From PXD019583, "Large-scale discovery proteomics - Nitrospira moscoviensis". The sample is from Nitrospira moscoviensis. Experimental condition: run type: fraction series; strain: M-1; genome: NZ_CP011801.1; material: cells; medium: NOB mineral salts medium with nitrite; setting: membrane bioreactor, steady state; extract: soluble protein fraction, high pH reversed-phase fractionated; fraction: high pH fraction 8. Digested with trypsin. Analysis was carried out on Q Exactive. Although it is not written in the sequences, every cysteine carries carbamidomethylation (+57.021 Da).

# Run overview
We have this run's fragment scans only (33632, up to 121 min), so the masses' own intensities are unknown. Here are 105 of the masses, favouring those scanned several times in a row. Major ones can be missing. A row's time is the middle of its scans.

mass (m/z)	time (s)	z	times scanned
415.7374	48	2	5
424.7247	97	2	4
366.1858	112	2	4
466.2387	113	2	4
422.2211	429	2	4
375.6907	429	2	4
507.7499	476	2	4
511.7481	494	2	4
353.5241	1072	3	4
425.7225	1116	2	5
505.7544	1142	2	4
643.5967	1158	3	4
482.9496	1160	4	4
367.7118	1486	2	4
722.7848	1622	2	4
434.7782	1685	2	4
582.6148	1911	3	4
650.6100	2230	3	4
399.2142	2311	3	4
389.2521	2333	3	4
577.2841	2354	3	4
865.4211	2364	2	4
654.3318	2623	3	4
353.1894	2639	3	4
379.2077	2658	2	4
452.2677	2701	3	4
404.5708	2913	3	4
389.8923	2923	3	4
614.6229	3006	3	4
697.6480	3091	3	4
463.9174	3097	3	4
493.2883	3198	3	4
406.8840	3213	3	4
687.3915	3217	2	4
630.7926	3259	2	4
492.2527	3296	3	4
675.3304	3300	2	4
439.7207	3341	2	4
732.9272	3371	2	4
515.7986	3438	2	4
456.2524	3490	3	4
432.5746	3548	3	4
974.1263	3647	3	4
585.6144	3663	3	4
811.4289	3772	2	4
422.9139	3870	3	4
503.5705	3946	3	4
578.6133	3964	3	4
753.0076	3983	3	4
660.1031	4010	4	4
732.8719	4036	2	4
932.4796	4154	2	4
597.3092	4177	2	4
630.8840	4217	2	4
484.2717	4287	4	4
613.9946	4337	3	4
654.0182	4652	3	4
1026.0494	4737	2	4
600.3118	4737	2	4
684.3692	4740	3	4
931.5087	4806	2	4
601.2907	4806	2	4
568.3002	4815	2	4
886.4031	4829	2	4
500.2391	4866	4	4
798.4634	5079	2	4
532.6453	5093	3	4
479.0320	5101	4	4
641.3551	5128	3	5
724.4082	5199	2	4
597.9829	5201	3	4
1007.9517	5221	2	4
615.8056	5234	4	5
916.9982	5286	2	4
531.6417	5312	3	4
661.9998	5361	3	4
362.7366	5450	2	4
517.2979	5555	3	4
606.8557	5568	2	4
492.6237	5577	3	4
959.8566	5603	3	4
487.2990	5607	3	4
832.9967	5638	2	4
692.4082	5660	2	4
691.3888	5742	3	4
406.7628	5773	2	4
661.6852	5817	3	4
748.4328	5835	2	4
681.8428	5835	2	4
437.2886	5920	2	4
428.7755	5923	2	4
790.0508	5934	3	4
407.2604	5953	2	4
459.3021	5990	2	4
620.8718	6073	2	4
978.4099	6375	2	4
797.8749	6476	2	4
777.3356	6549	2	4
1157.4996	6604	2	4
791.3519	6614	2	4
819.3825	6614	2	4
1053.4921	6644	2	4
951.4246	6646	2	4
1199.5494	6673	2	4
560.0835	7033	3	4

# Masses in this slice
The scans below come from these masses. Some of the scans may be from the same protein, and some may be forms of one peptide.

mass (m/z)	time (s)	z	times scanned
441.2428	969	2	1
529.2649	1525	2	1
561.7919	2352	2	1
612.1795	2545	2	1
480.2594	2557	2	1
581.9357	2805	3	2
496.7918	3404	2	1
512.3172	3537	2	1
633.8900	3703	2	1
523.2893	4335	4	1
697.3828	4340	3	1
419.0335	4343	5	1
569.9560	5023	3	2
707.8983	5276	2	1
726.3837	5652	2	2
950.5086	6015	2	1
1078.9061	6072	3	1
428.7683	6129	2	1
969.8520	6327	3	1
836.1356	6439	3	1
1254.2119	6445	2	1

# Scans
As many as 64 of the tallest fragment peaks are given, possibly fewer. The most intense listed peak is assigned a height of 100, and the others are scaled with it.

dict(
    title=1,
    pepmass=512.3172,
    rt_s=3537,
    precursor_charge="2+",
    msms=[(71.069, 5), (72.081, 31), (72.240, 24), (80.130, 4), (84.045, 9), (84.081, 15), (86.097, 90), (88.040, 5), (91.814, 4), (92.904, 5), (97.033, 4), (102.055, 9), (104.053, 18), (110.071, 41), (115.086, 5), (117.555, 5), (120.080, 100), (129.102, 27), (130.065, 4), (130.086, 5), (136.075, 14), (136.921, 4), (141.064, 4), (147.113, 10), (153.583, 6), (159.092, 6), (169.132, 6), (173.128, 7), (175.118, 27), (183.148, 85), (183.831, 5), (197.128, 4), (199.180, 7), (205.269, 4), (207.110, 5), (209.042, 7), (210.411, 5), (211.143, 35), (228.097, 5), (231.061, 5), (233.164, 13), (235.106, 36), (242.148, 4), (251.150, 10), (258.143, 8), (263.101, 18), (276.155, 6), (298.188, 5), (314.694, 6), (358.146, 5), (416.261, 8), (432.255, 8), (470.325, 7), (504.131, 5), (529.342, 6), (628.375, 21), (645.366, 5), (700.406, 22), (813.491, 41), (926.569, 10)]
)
Candidate: PILGNLGALR [almost certain, 99%]
Explained peaks: 86.10 imm. L/I, 183.15 a2, 813.49 y8, 211.14 b2, 175.12 y1, 700.41 y7, 926.57 y9, 416.26 y4, 529.34 y5, 242.15 internal-LGA

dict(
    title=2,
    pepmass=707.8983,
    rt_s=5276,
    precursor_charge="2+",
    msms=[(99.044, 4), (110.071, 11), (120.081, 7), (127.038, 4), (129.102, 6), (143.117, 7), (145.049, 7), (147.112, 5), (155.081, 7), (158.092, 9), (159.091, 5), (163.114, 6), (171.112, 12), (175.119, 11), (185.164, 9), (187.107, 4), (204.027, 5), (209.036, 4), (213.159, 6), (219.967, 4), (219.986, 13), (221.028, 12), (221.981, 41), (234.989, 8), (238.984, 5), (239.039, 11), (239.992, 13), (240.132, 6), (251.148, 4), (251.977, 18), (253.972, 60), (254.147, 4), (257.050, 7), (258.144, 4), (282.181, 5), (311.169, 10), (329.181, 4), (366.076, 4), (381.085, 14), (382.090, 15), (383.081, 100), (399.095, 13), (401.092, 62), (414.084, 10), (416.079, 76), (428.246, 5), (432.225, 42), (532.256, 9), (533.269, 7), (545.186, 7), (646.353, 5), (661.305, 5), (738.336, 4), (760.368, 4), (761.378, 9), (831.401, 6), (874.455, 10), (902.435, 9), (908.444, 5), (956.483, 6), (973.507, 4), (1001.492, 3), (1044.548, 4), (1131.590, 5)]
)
Candidate: IGLSAVLDLTPGMK [highly likely, 90%]
Explained peaks: 432.23 y4, 171.11 b2, 874.46 y8, 761.38 y7, 143.12 a2, 533.27 y5, 129.10 y1-H2O, 956.48 y9-NH3, 646.35 y6, 1131.59 y11, 147.11 y1, 1044.55 y10

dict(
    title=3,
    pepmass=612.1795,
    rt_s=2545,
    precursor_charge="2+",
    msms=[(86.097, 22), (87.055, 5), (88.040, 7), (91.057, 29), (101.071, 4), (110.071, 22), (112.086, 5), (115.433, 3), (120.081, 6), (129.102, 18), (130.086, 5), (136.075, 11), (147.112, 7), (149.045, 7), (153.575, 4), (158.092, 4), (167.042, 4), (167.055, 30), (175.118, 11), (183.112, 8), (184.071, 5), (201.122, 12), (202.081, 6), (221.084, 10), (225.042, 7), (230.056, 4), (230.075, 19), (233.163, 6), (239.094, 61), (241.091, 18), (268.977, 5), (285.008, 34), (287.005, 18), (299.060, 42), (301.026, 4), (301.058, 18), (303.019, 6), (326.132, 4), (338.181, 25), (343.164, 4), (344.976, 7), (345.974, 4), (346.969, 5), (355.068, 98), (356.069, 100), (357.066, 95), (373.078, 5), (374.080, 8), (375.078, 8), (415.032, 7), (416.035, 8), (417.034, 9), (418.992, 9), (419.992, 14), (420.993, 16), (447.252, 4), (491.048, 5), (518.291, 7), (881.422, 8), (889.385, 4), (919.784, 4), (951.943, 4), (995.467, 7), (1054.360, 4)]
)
Candidate: no peptide assigned

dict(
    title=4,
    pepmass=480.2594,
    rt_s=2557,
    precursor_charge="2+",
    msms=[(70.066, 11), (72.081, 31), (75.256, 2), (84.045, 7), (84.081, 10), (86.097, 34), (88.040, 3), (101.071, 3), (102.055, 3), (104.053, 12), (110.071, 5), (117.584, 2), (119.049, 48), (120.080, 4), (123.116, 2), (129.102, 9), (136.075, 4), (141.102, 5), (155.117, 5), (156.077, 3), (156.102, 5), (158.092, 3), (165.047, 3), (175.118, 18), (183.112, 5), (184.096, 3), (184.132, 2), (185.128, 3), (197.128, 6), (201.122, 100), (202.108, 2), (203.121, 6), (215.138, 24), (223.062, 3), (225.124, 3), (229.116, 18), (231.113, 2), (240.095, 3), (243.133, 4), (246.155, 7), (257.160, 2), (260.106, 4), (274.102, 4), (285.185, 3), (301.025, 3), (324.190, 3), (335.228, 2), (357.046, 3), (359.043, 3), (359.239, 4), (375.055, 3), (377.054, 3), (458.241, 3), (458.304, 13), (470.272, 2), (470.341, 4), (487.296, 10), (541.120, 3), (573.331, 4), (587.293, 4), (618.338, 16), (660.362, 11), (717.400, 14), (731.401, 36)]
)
Candidate: DIASDALVR [almost certain, 99%]
Explained peaks: 201.12 a2, 731.40 y7, 86.10 imm. L/I, 72.08 imm. V, 229.12 b2, 175.12 y1, 458.30 y4, 660.36 y6, 274.10 internal-ASD, 573.33 y5, 185.13 internal-IA, 88.04 a1, 158.09 y1-NH3, 257.16 y2-NH3

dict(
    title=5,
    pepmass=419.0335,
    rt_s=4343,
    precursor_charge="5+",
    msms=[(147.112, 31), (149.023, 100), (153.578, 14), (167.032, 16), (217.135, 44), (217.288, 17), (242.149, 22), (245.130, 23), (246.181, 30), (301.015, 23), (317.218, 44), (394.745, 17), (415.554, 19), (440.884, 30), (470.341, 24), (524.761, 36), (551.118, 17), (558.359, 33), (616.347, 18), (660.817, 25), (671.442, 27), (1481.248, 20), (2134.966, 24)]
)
Candidate: MLSEDKASHLAHVILQAVK as its M+1 isotope [highly likely, 90%]
Explained peaks: 217.14 a2, 317.22 y3, 558.36 y5, 147.11 y1, 440.88 b12^3+, 246.18 y2, 671.44 y6, 660.82 b12^2+, 245.13 b2, 242.15 internal-LQ

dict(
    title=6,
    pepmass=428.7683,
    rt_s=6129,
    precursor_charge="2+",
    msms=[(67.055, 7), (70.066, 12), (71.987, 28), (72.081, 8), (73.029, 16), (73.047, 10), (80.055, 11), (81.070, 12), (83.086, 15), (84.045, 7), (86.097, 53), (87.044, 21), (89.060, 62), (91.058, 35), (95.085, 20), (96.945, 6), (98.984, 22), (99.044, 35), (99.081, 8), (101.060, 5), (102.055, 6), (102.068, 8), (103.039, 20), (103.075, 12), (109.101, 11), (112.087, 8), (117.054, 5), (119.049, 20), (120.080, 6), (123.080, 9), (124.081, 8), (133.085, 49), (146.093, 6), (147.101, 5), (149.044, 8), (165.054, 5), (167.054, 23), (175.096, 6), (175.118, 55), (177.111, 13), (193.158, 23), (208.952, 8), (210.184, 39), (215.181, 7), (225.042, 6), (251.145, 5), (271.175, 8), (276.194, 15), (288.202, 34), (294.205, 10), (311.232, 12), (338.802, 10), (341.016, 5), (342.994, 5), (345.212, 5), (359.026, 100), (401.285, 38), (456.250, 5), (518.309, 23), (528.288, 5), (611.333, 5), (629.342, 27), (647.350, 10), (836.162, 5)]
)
Candidate: unidentified

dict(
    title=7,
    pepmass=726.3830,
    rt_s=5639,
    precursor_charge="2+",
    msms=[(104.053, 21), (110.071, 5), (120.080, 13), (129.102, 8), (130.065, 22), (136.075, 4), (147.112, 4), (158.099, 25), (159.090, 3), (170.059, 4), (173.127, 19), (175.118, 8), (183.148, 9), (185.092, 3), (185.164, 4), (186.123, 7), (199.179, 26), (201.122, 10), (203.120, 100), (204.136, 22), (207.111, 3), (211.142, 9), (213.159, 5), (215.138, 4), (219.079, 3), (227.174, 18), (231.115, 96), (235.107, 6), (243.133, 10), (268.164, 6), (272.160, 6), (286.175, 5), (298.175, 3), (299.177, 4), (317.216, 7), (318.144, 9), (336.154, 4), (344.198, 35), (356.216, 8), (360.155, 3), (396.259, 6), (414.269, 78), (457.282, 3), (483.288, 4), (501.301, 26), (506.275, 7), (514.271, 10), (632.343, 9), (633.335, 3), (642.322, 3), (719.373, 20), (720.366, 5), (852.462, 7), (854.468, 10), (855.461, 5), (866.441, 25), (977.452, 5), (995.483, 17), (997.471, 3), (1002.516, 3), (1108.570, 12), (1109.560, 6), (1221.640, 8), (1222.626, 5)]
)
Candidate: MVLLEFSMSPLGK [almost certain, 99%]
Explained peaks: 203.12 a2, 231.12 b2, 414.27 y4, 344.20 b3, 199.18 internal-LL-CO, 501.30 y5, 866.44 y8, 204.14 y2, 104.05 imm. M, 719.37 y7, 227.17 internal-LL, 995.48 y9, 120.08 imm. F, 1108.57 y10, 243.13 internal-LE, 183.15 internal-PL-CO, 211.14 internal-PL, 632.34 y6, 1221.64 y11, 356.22 internal-LLE, 129.10 y1-H2O, 317.22 y3, 186.12 y2-H2O, 396.26 y4-H2O, 268.16 internal-PLG, 235.11 internal-FS, 213.16 internal-VL, 185.16 internal-VL-CO, 483.29 y5-H2O, 215.14 internal-LE-CO, 147.11 y1, 219.08 internal-SM, 207.11 internal-FS-CO, 457.28 b4, 185.09 internal-SP, 298.18 internal-SPL

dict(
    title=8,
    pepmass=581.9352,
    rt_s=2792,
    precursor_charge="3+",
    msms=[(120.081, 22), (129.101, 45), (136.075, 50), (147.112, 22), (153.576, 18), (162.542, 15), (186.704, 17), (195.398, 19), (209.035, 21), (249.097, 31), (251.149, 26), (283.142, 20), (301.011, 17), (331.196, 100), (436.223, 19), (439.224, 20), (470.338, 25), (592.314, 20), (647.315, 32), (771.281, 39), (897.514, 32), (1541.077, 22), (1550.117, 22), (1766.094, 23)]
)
Candidate: HLMGGDCLNVGCVPSK [highly likely, 90%]
Explained peaks: 331.20 y3, 129.10 y1-H2O, 771.28 b7, 647.32 y6, 251.15 b2, 147.11 y1

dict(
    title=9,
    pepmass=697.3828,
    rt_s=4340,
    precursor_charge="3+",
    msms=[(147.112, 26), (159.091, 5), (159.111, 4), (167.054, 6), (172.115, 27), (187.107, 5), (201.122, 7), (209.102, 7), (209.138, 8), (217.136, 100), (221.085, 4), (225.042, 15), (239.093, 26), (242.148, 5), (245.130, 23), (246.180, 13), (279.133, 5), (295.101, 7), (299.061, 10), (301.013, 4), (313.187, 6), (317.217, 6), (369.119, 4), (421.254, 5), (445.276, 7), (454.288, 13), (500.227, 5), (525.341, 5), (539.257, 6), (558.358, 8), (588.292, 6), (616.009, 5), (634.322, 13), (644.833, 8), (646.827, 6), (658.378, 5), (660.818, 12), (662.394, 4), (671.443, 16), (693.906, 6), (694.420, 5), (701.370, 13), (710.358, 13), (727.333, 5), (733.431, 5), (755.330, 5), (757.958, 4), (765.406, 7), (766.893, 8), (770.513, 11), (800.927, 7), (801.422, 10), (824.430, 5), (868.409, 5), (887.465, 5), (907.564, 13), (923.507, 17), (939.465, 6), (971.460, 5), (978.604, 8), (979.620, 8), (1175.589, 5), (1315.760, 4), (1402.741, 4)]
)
Candidate: MLSEDKASHLAHVILQAVK [almost certain, 99%]
Explained peaks: 217.14 a2, 147.11 y1, 245.13 b2, 923.51 y17^2+, 671.44 y6, 454.29 y8^2+, 907.56 y8, 246.18 y2, 710.36 b13^2+, 660.82 b12^2+, 770.51 y7, 766.89 b14^2+, 558.36 y5, 978.60 y9, 445.28 y4, 201.12 internal-LS, 209.10 internal-AH, 317.22 y3, 313.19 internal-LQA, 693.91 y13^2+, 421.25 internal-LAHV, 887.47 b16^2+, 616.01 y17^3+, 242.15 internal-LQ, 500.23 b9^2+, 757.96 y14^2+, 159.11 y3^2+

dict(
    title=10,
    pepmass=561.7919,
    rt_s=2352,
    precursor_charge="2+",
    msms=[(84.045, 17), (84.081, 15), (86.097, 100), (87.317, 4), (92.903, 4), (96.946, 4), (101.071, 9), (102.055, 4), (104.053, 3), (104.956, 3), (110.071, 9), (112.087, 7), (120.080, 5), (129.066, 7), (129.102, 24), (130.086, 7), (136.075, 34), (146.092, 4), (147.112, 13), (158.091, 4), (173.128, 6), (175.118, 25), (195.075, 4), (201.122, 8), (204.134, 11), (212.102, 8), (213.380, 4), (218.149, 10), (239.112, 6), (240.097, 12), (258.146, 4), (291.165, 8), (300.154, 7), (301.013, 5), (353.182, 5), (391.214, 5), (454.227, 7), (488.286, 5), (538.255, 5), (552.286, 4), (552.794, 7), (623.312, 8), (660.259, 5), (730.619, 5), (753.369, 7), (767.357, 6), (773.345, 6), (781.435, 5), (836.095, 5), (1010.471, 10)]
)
Candidate: QQIADLYSGK [almost certain, 99%]
Explained peaks: 86.10 imm. L/I, 136.08 imm. Y, 129.10 y1-H2O, 84.05 imm. Q-NH3, 84.08 imm. K-NH3, 147.11 y1, 240.10 b2-NH3, 204.13 y2, 101.07 a1, 291.17 y3, 130.09 y1-NH3, 300.15 internal-IAD, 753.37 y7, 454.23 y4, 239.11 b2-H2O, 538.26 b5-H2O, 353.18 b3-NH3

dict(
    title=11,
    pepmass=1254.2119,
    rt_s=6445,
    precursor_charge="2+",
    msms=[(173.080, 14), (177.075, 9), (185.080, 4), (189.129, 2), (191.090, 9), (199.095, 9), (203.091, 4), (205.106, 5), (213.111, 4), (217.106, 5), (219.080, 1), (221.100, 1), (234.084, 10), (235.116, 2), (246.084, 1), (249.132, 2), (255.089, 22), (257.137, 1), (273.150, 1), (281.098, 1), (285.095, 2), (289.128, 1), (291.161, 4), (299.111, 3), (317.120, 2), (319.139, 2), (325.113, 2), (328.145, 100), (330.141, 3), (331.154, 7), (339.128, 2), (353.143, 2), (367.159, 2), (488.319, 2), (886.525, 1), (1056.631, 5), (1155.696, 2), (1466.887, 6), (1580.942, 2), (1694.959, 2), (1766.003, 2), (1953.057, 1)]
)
Candidate: LIDGGVWANNPTLVGIVEAVSLLR as its M+1 isotope [highly likely, 90%]
Explained peaks: 1466.89 y14, 1056.63 y10, 1766.00 y17, 1155.70 y11, 1694.96 y16, 488.32 y4, 1580.94 y15, 886.53 y8

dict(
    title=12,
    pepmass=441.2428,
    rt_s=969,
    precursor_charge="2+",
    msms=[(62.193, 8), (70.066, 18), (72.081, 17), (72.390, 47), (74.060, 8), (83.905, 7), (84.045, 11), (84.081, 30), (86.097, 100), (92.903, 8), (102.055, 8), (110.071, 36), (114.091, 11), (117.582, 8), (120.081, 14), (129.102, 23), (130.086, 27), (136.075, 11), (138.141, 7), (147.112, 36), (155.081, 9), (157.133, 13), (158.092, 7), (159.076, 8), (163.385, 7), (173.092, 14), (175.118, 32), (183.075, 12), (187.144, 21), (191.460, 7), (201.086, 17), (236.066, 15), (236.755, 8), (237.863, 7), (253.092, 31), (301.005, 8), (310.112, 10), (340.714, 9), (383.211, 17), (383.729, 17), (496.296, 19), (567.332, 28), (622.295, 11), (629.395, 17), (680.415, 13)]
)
Candidate: DHGLAAGLK [almost certain, 99%]
Explained peaks: 86.10 imm. L/I, 110.07 imm. H, 147.11 y1, 253.09 b2, 84.08 imm. K-NH3, 130.09 y1-NH3, 129.10 y1-H2O, 383.73 y8^2+, 629.40 y7, 622.30 b7, 310.11 b3
Likely interfering peptide: EALALAHR, charge 2, m/z 440.75; its peaks: 175.12 y1, 201.09 b2, 383.21 y3, 496.30 y4, 567.33 y5, 680.42 y6

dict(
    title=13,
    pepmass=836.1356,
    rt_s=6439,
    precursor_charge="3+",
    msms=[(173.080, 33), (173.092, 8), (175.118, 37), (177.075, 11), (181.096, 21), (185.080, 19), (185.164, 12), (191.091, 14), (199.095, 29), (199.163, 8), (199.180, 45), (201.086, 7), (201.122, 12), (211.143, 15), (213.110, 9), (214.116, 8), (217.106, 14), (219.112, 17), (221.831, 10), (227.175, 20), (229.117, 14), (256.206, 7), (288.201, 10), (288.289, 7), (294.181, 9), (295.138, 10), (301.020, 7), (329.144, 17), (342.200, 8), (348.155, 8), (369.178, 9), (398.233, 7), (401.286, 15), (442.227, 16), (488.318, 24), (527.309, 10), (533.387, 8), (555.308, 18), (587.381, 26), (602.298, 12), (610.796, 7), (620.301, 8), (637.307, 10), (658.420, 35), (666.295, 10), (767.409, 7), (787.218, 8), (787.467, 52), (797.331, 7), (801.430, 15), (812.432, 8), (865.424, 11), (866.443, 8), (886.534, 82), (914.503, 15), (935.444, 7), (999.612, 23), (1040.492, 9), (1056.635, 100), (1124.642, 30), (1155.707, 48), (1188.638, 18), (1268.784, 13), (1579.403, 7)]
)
Candidate: LIDGGVWANNPTLVGIVEAVSLLR [almost certain, 99%]
Explained peaks: 1056.64 y10, 886.53 y8, 787.47 y7, 1155.71 y11, 199.18 a2, 175.12 y1, 658.42 y6, 587.38 y5, 488.32 y4, 999.61 y9, 227.18 b2, 555.31 b6, 1188.64 y23-NH3^2+, 329.14 internal-DGGV, 401.29 y3, 229.12 internal-ID, 1268.78 y12, 201.12 internal-SL, 288.20 y2, 1040.49 b10, 214.12 internal-GGV, 173.09 internal-EA-CO, 812.43 b8, 342.20 b3, 201.09 internal-EA

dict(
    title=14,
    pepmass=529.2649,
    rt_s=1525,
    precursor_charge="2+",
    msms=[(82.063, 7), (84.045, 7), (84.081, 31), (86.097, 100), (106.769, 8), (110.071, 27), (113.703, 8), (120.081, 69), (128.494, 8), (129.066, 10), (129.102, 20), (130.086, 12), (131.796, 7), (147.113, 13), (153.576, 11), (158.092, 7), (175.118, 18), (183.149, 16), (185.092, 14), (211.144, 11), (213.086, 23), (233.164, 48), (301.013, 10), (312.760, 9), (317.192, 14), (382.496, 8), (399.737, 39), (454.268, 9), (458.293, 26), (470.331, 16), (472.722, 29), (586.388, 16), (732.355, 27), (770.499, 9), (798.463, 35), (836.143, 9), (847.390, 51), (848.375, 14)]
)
Candidate: LPDGSGVDAAR [almost certain, 99%]
Explained peaks: 86.10 imm. L/I, 847.39 y9, 472.72 y10^2+, 732.36 y8, 175.12 y1, 183.15 a2, 317.19 y3, 211.14 b2, 158.09 y1-NH3

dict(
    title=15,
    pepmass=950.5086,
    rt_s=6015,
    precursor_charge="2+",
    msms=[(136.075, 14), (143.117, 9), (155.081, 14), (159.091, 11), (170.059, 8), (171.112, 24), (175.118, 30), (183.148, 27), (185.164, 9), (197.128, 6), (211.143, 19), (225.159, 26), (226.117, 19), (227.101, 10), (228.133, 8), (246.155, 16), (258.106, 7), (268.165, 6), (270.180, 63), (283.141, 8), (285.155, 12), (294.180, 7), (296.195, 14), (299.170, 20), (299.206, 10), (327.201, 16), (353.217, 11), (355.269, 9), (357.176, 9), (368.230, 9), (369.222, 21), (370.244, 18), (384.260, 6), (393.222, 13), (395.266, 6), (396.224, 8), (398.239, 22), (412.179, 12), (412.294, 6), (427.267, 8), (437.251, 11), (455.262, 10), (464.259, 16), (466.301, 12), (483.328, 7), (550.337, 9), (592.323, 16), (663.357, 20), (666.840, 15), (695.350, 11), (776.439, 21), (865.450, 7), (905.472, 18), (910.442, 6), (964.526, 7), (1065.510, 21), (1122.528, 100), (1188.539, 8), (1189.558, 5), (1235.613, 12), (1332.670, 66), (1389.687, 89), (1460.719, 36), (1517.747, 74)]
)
Candidate: LGVIGAGPIGCELAQAFAR [almost certain, 99%]
Explained peaks: 1122.53 y10, 1389.69 y13, 1517.75 y15, 1332.67 y12, 270.18 b3, 1460.72 y14, 175.12 y1, 183.15 internal-PI-CO, 171.11 b2, 776.44 y7, 1065.51 y9, 299.17 internal-IGAG, 663.36 y6, 226.12 internal-AGP, 211.14 internal-PI, 905.47 y8, 464.26 y4, 592.32 y5, 327.20 internal-GVIG, 246.16 y2, 666.84 y12^2+, 155.08 internal-GP, 393.22 y3, 1235.61 y11, 695.35 y13^2+, 550.34 b7-H2O, 143.12 a2, 283.14 internal-GAGP, 865.45 y17^2+, 268.17 internal-GPI

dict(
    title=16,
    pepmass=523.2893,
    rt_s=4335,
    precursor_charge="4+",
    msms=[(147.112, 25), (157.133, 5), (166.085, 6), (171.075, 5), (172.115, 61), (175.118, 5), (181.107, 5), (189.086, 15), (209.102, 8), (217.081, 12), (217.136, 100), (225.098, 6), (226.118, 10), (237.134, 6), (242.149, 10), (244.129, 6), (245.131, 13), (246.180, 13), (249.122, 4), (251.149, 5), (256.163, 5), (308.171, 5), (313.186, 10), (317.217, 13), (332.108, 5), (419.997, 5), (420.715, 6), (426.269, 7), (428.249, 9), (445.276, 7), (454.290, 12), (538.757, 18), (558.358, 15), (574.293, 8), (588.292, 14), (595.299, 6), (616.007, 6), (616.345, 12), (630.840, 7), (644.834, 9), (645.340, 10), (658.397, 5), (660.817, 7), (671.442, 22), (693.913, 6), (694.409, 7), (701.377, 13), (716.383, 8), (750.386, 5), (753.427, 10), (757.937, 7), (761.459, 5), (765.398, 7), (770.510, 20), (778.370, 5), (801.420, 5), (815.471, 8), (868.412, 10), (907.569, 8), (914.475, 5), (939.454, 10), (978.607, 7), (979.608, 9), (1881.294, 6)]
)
Same neutral mass as scan 9, at another charge and at about the same time. Recurring here: scan 9's y5, y6, y7, y8, y8^2+, y9, y13^2+ and y17^3+.
Candidate: MLSEDKASHLAHVILQAVK [almost certain, 99%]
Explained peaks: 217.14 a2, 147.11 y1, 671.44 y6, 770.51 y7, 558.36 y5, 189.09 internal-SE-CO, 317.22 y3, 245.13 b2, 246.18 y2, 454.29 y8^2+, 616.35 y17^3+ 13C, 217.08 internal-SE, 242.15 internal-LQ, 313.19 internal-LQA, 428.25 y4-NH3, 979.61 y9 13C, 209.10 internal-AH, 815.47 y15^2+, 907.57 y8, 978.61 y9, 694.41 y13^2+ 13C, 445.28 y4, 426.27 internal-ILQA, 660.82 b12^2+, 244.13 internal-DK, 616.01 y17^3+, 693.91 y13^2+, 237.13 internal-HV, 225.10 internal-SH, 332.11 internal-SED, 251.15 internal-HL, 914.48 b17-NH3^2+, 308.17 internal-AHV, 181.11 internal-AH-CO, 658.40 y12^2+

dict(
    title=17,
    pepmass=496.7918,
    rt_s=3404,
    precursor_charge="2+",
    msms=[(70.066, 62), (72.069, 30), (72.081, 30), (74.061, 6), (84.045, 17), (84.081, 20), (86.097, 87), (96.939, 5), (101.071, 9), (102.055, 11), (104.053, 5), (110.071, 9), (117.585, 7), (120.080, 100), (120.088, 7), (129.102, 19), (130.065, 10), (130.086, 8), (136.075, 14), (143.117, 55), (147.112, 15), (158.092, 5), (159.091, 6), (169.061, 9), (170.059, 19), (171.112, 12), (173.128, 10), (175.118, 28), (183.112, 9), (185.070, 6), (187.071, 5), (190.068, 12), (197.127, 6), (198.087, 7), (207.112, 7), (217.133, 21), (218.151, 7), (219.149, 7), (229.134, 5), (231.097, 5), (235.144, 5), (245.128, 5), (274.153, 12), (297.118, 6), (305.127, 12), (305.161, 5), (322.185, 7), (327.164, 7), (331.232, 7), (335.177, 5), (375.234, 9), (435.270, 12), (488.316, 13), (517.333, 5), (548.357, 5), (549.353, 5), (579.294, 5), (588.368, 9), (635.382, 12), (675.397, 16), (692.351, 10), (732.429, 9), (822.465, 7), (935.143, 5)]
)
Candidate: GLFSASVLAK [almost certain, 99%]
Explained peaks: 120.08 imm. F, 86.10 imm. L/I, 143.12 a2, 72.08 imm. V, 84.08 imm. K-NH3, 129.10 y1-H2O, 675.40 y7, 147.11 y1, 171.11 b2, 588.37 y6, 130.09 y1-NH3, 331.23 y3, 822.47 y8, 218.15 y2, 517.33 y5

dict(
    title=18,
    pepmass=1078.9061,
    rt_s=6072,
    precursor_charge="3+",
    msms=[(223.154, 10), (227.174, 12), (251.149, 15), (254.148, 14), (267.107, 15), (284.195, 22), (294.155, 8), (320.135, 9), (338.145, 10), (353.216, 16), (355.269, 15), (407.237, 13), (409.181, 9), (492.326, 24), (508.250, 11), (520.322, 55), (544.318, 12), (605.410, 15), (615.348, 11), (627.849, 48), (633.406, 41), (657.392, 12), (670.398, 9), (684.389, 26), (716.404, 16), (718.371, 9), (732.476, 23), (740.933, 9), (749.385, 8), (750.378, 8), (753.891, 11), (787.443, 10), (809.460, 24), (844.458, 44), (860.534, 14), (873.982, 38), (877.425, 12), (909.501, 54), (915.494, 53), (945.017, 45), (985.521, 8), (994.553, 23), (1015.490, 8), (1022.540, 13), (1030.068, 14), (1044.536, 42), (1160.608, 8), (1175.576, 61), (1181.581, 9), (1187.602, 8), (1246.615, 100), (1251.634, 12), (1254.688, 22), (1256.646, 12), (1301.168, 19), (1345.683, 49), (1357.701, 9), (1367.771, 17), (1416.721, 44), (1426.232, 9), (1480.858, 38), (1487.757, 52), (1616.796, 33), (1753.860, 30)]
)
Candidate: unidentified

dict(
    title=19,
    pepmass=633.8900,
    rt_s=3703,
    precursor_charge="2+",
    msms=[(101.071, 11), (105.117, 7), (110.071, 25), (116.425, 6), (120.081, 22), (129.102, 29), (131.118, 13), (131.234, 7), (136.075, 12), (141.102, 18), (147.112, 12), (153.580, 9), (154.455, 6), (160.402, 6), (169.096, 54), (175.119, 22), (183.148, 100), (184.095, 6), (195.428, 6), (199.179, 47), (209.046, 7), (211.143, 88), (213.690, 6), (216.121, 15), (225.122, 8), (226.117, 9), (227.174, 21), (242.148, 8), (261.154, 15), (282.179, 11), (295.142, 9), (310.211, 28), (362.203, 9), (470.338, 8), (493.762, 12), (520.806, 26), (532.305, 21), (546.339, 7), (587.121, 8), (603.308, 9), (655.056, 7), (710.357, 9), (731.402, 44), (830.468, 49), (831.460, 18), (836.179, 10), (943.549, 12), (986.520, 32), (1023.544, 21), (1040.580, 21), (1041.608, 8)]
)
Candidate: LLPLVAQGLTNK [almost certain, 99%]
Explained peaks: 830.47 y8, 199.18 a2, 731.40 y7, 129.10 y1-H2O, 310.21 internal-PLV, 520.81 y10^2+, 532.31 y5, 227.17 b2, 261.15 y2, 943.55 y9, 147.11 y1, 101.07 imm. Q, 362.20 y3

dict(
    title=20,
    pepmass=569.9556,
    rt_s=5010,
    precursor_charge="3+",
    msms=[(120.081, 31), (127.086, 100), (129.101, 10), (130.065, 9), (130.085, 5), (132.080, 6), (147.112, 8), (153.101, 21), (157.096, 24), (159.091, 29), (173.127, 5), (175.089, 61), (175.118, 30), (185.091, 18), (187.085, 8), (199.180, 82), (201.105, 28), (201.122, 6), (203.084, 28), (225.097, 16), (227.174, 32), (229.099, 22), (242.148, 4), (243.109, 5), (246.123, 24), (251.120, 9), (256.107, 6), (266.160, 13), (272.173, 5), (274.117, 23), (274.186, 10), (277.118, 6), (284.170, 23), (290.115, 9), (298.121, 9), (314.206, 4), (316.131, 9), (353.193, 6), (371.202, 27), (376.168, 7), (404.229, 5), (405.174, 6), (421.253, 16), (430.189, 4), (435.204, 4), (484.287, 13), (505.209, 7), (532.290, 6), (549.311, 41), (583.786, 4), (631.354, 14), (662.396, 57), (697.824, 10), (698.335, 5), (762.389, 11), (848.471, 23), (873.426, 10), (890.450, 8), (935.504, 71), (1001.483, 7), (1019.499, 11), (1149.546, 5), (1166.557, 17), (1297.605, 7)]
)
Candidate: ILSPMFEQMFLSHK [almost certain, 99%]
Explained peaks: 199.18 a2, 227.17 b2, 120.08 imm. F, 371.20 y3, 284.17 y2, 1166.56 y9, 631.35 y5, 266.16 y2-H2O, 484.29 y4, 762.39 y6, 1019.50 y8, 873.43 y7-NH3, 697.82 y11^2+, 129.10 y1-H2O, 316.13 internal-SPM, 298.12 internal-SPM-H2O, 890.45 y7, 147.11 y1, 1297.61 y10, 376.17 internal-PMF, 1001.48 y8-H2O, 505.21 internal-PMFE, 353.19 y3-H2O, 405.17 internal-FEQ, 130.09 y1-NH3, 1149.55 y9-NH3, 314.21 b3, 583.79 y9^2+
Likely interfering peptide: AMSWLQFVR, charge 2, m/z 569.29; its peaks: 175.12 y1, 203.08 b2, 274.19 y2, 290.12 b3, 421.25 y3, 549.31 y4, 662.40 y5, 848.47 y6, 935.50 y7

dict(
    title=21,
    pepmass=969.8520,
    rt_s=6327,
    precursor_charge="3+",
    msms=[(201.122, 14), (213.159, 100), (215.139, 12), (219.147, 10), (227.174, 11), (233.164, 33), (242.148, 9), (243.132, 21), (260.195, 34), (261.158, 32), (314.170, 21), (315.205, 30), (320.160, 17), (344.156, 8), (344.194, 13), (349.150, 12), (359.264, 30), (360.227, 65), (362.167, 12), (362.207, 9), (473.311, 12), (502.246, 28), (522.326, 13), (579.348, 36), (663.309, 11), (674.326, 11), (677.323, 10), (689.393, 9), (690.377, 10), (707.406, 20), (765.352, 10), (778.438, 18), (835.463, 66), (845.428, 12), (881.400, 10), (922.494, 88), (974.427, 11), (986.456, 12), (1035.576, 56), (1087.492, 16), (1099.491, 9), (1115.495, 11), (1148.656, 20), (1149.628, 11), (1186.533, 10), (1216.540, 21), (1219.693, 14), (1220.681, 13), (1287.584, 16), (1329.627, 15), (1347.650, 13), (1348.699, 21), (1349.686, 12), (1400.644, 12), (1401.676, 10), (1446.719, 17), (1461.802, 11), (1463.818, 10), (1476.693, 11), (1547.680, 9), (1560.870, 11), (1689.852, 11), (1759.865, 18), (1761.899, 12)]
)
Candidate: VLFLTSFADDHTVLEAILSGAQGYVLK [almost certain, 99%]
Explained peaks: 213.16 b2, 922.49 y9, 835.46 y8, 360.23 b3, 1035.58 y10, 579.35 y5, 260.20 y2, 233.16 internal-LF-CO, 261.16 internal-LF, 359.26 y3, 243.13 internal-LE, 314.17 internal-LEA, 707.41 y6, 1148.66 y11, 778.44 y7, 1759.87 b16, 320.16 internal-GYV, 1446.72 b13, 1329.63 b12-H2O, 1219.69 y12, 201.12 internal-TV, 1347.65 b12, 344.19 internal-FLT-H2O, 522.33 y4, 349.15 internal-QGY, 473.31 b4, 215.14 internal-LT, 1461.80 y14, 674.33 b12^2+, 227.17 internal-IL, 1560.87 y15, 690.38 y6-NH3, 362.21 internal-FLT, 344.16 internal-SGAQ

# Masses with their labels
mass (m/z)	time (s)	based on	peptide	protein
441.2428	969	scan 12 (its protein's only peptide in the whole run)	DHGLAAGLK	histidine kinase (A0A0K2GDX2) (rests on one peptide)
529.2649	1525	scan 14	LPDGSGVDAAR	devR
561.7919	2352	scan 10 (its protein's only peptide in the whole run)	QQIADLYSGK	Putative Phosphate-binding protein PstS (A0A0K2G9J6) (rests on one peptide)
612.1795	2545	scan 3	unknown	-
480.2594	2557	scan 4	DIASDALVR	devR
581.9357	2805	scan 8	HLMGGDCLNVGCVPSK	Putative Mercuric reductase (A0A0K2G917)
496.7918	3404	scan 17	GLFSASVLAK	Putative Patatin-like phospholipase (A0A0K2GER8)
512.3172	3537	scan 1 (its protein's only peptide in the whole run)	PILGNLGALR	Aminotransferase (A0A0K2GAZ4) (rests on one peptide)
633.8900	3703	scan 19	LLPLVAQGLTNK	devR
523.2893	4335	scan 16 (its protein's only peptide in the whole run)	MLSEDKASHLAHVILQAVK	DUF507 domain-containing protein (A0A0K2GBB8) (rests on one peptide)
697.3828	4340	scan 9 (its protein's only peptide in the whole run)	MLSEDKASHLAHVILQAVK	DUF507 domain-containing protein (A0A0K2GBB8) (rests on one peptide)
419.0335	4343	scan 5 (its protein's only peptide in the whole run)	MLSEDKASHLAHVILQAVK as its M+1 isotope	DUF507 domain-containing protein (A0A0K2GBB8) (rests on one peptide)
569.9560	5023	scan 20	ILSPMFEQMFLSHK	Putative Patatin-like phospholipase (A0A0K2GER8)
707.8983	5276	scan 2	IGLSAVLDLTPGMK	devR
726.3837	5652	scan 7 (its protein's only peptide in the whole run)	MVLLEFSMSPLGK	Thiamine-binding protein domain-containing protein (A0A0K2GB19) (rests on one peptide)
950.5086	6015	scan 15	LGVIGAGPIGCELAQAFAR	Putative Mercuric reductase (A0A0K2G917)
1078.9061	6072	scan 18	unknown	-
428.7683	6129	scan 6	unknown	-
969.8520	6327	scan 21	VLFLTSFADDHTVLEAILSGAQGYVLK	devR
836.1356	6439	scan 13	LIDGGVWANNPTLVGIVEAVSLLR	Putative Patatin-like phospholipase (A0A0K2GER8)
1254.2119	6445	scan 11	LIDGGVWANNPTLVGIVEAVSLLR as its M+1 isotope	Putative Patatin-like phospholipase (A0A0K2GER8)

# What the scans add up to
- Scans 2, 4, 14, 19 and 21: 5 peptides of Transcriptional regulatory protein DevR (DosR) (devR, A0A0K2G7M3). These scans cover residues 22-35, 64-74, 85-120 and 166-177 of its 227 residues.
- Scans 8 and 15: 2 peptides of Putative Mercuric reductase (NITMOv2_1011, A0A0K2G917). These scans cover residues 68-83 and 209-227 of its 517 residues.
- Scans 11, 13, 17 and 20: 3 peptides of Putative Patatin-like phospholipase (NITMOv2_3043, A0A0K2GER8). These scans cover residues 21-30, 178-201 and 294-307 of its 316 residues.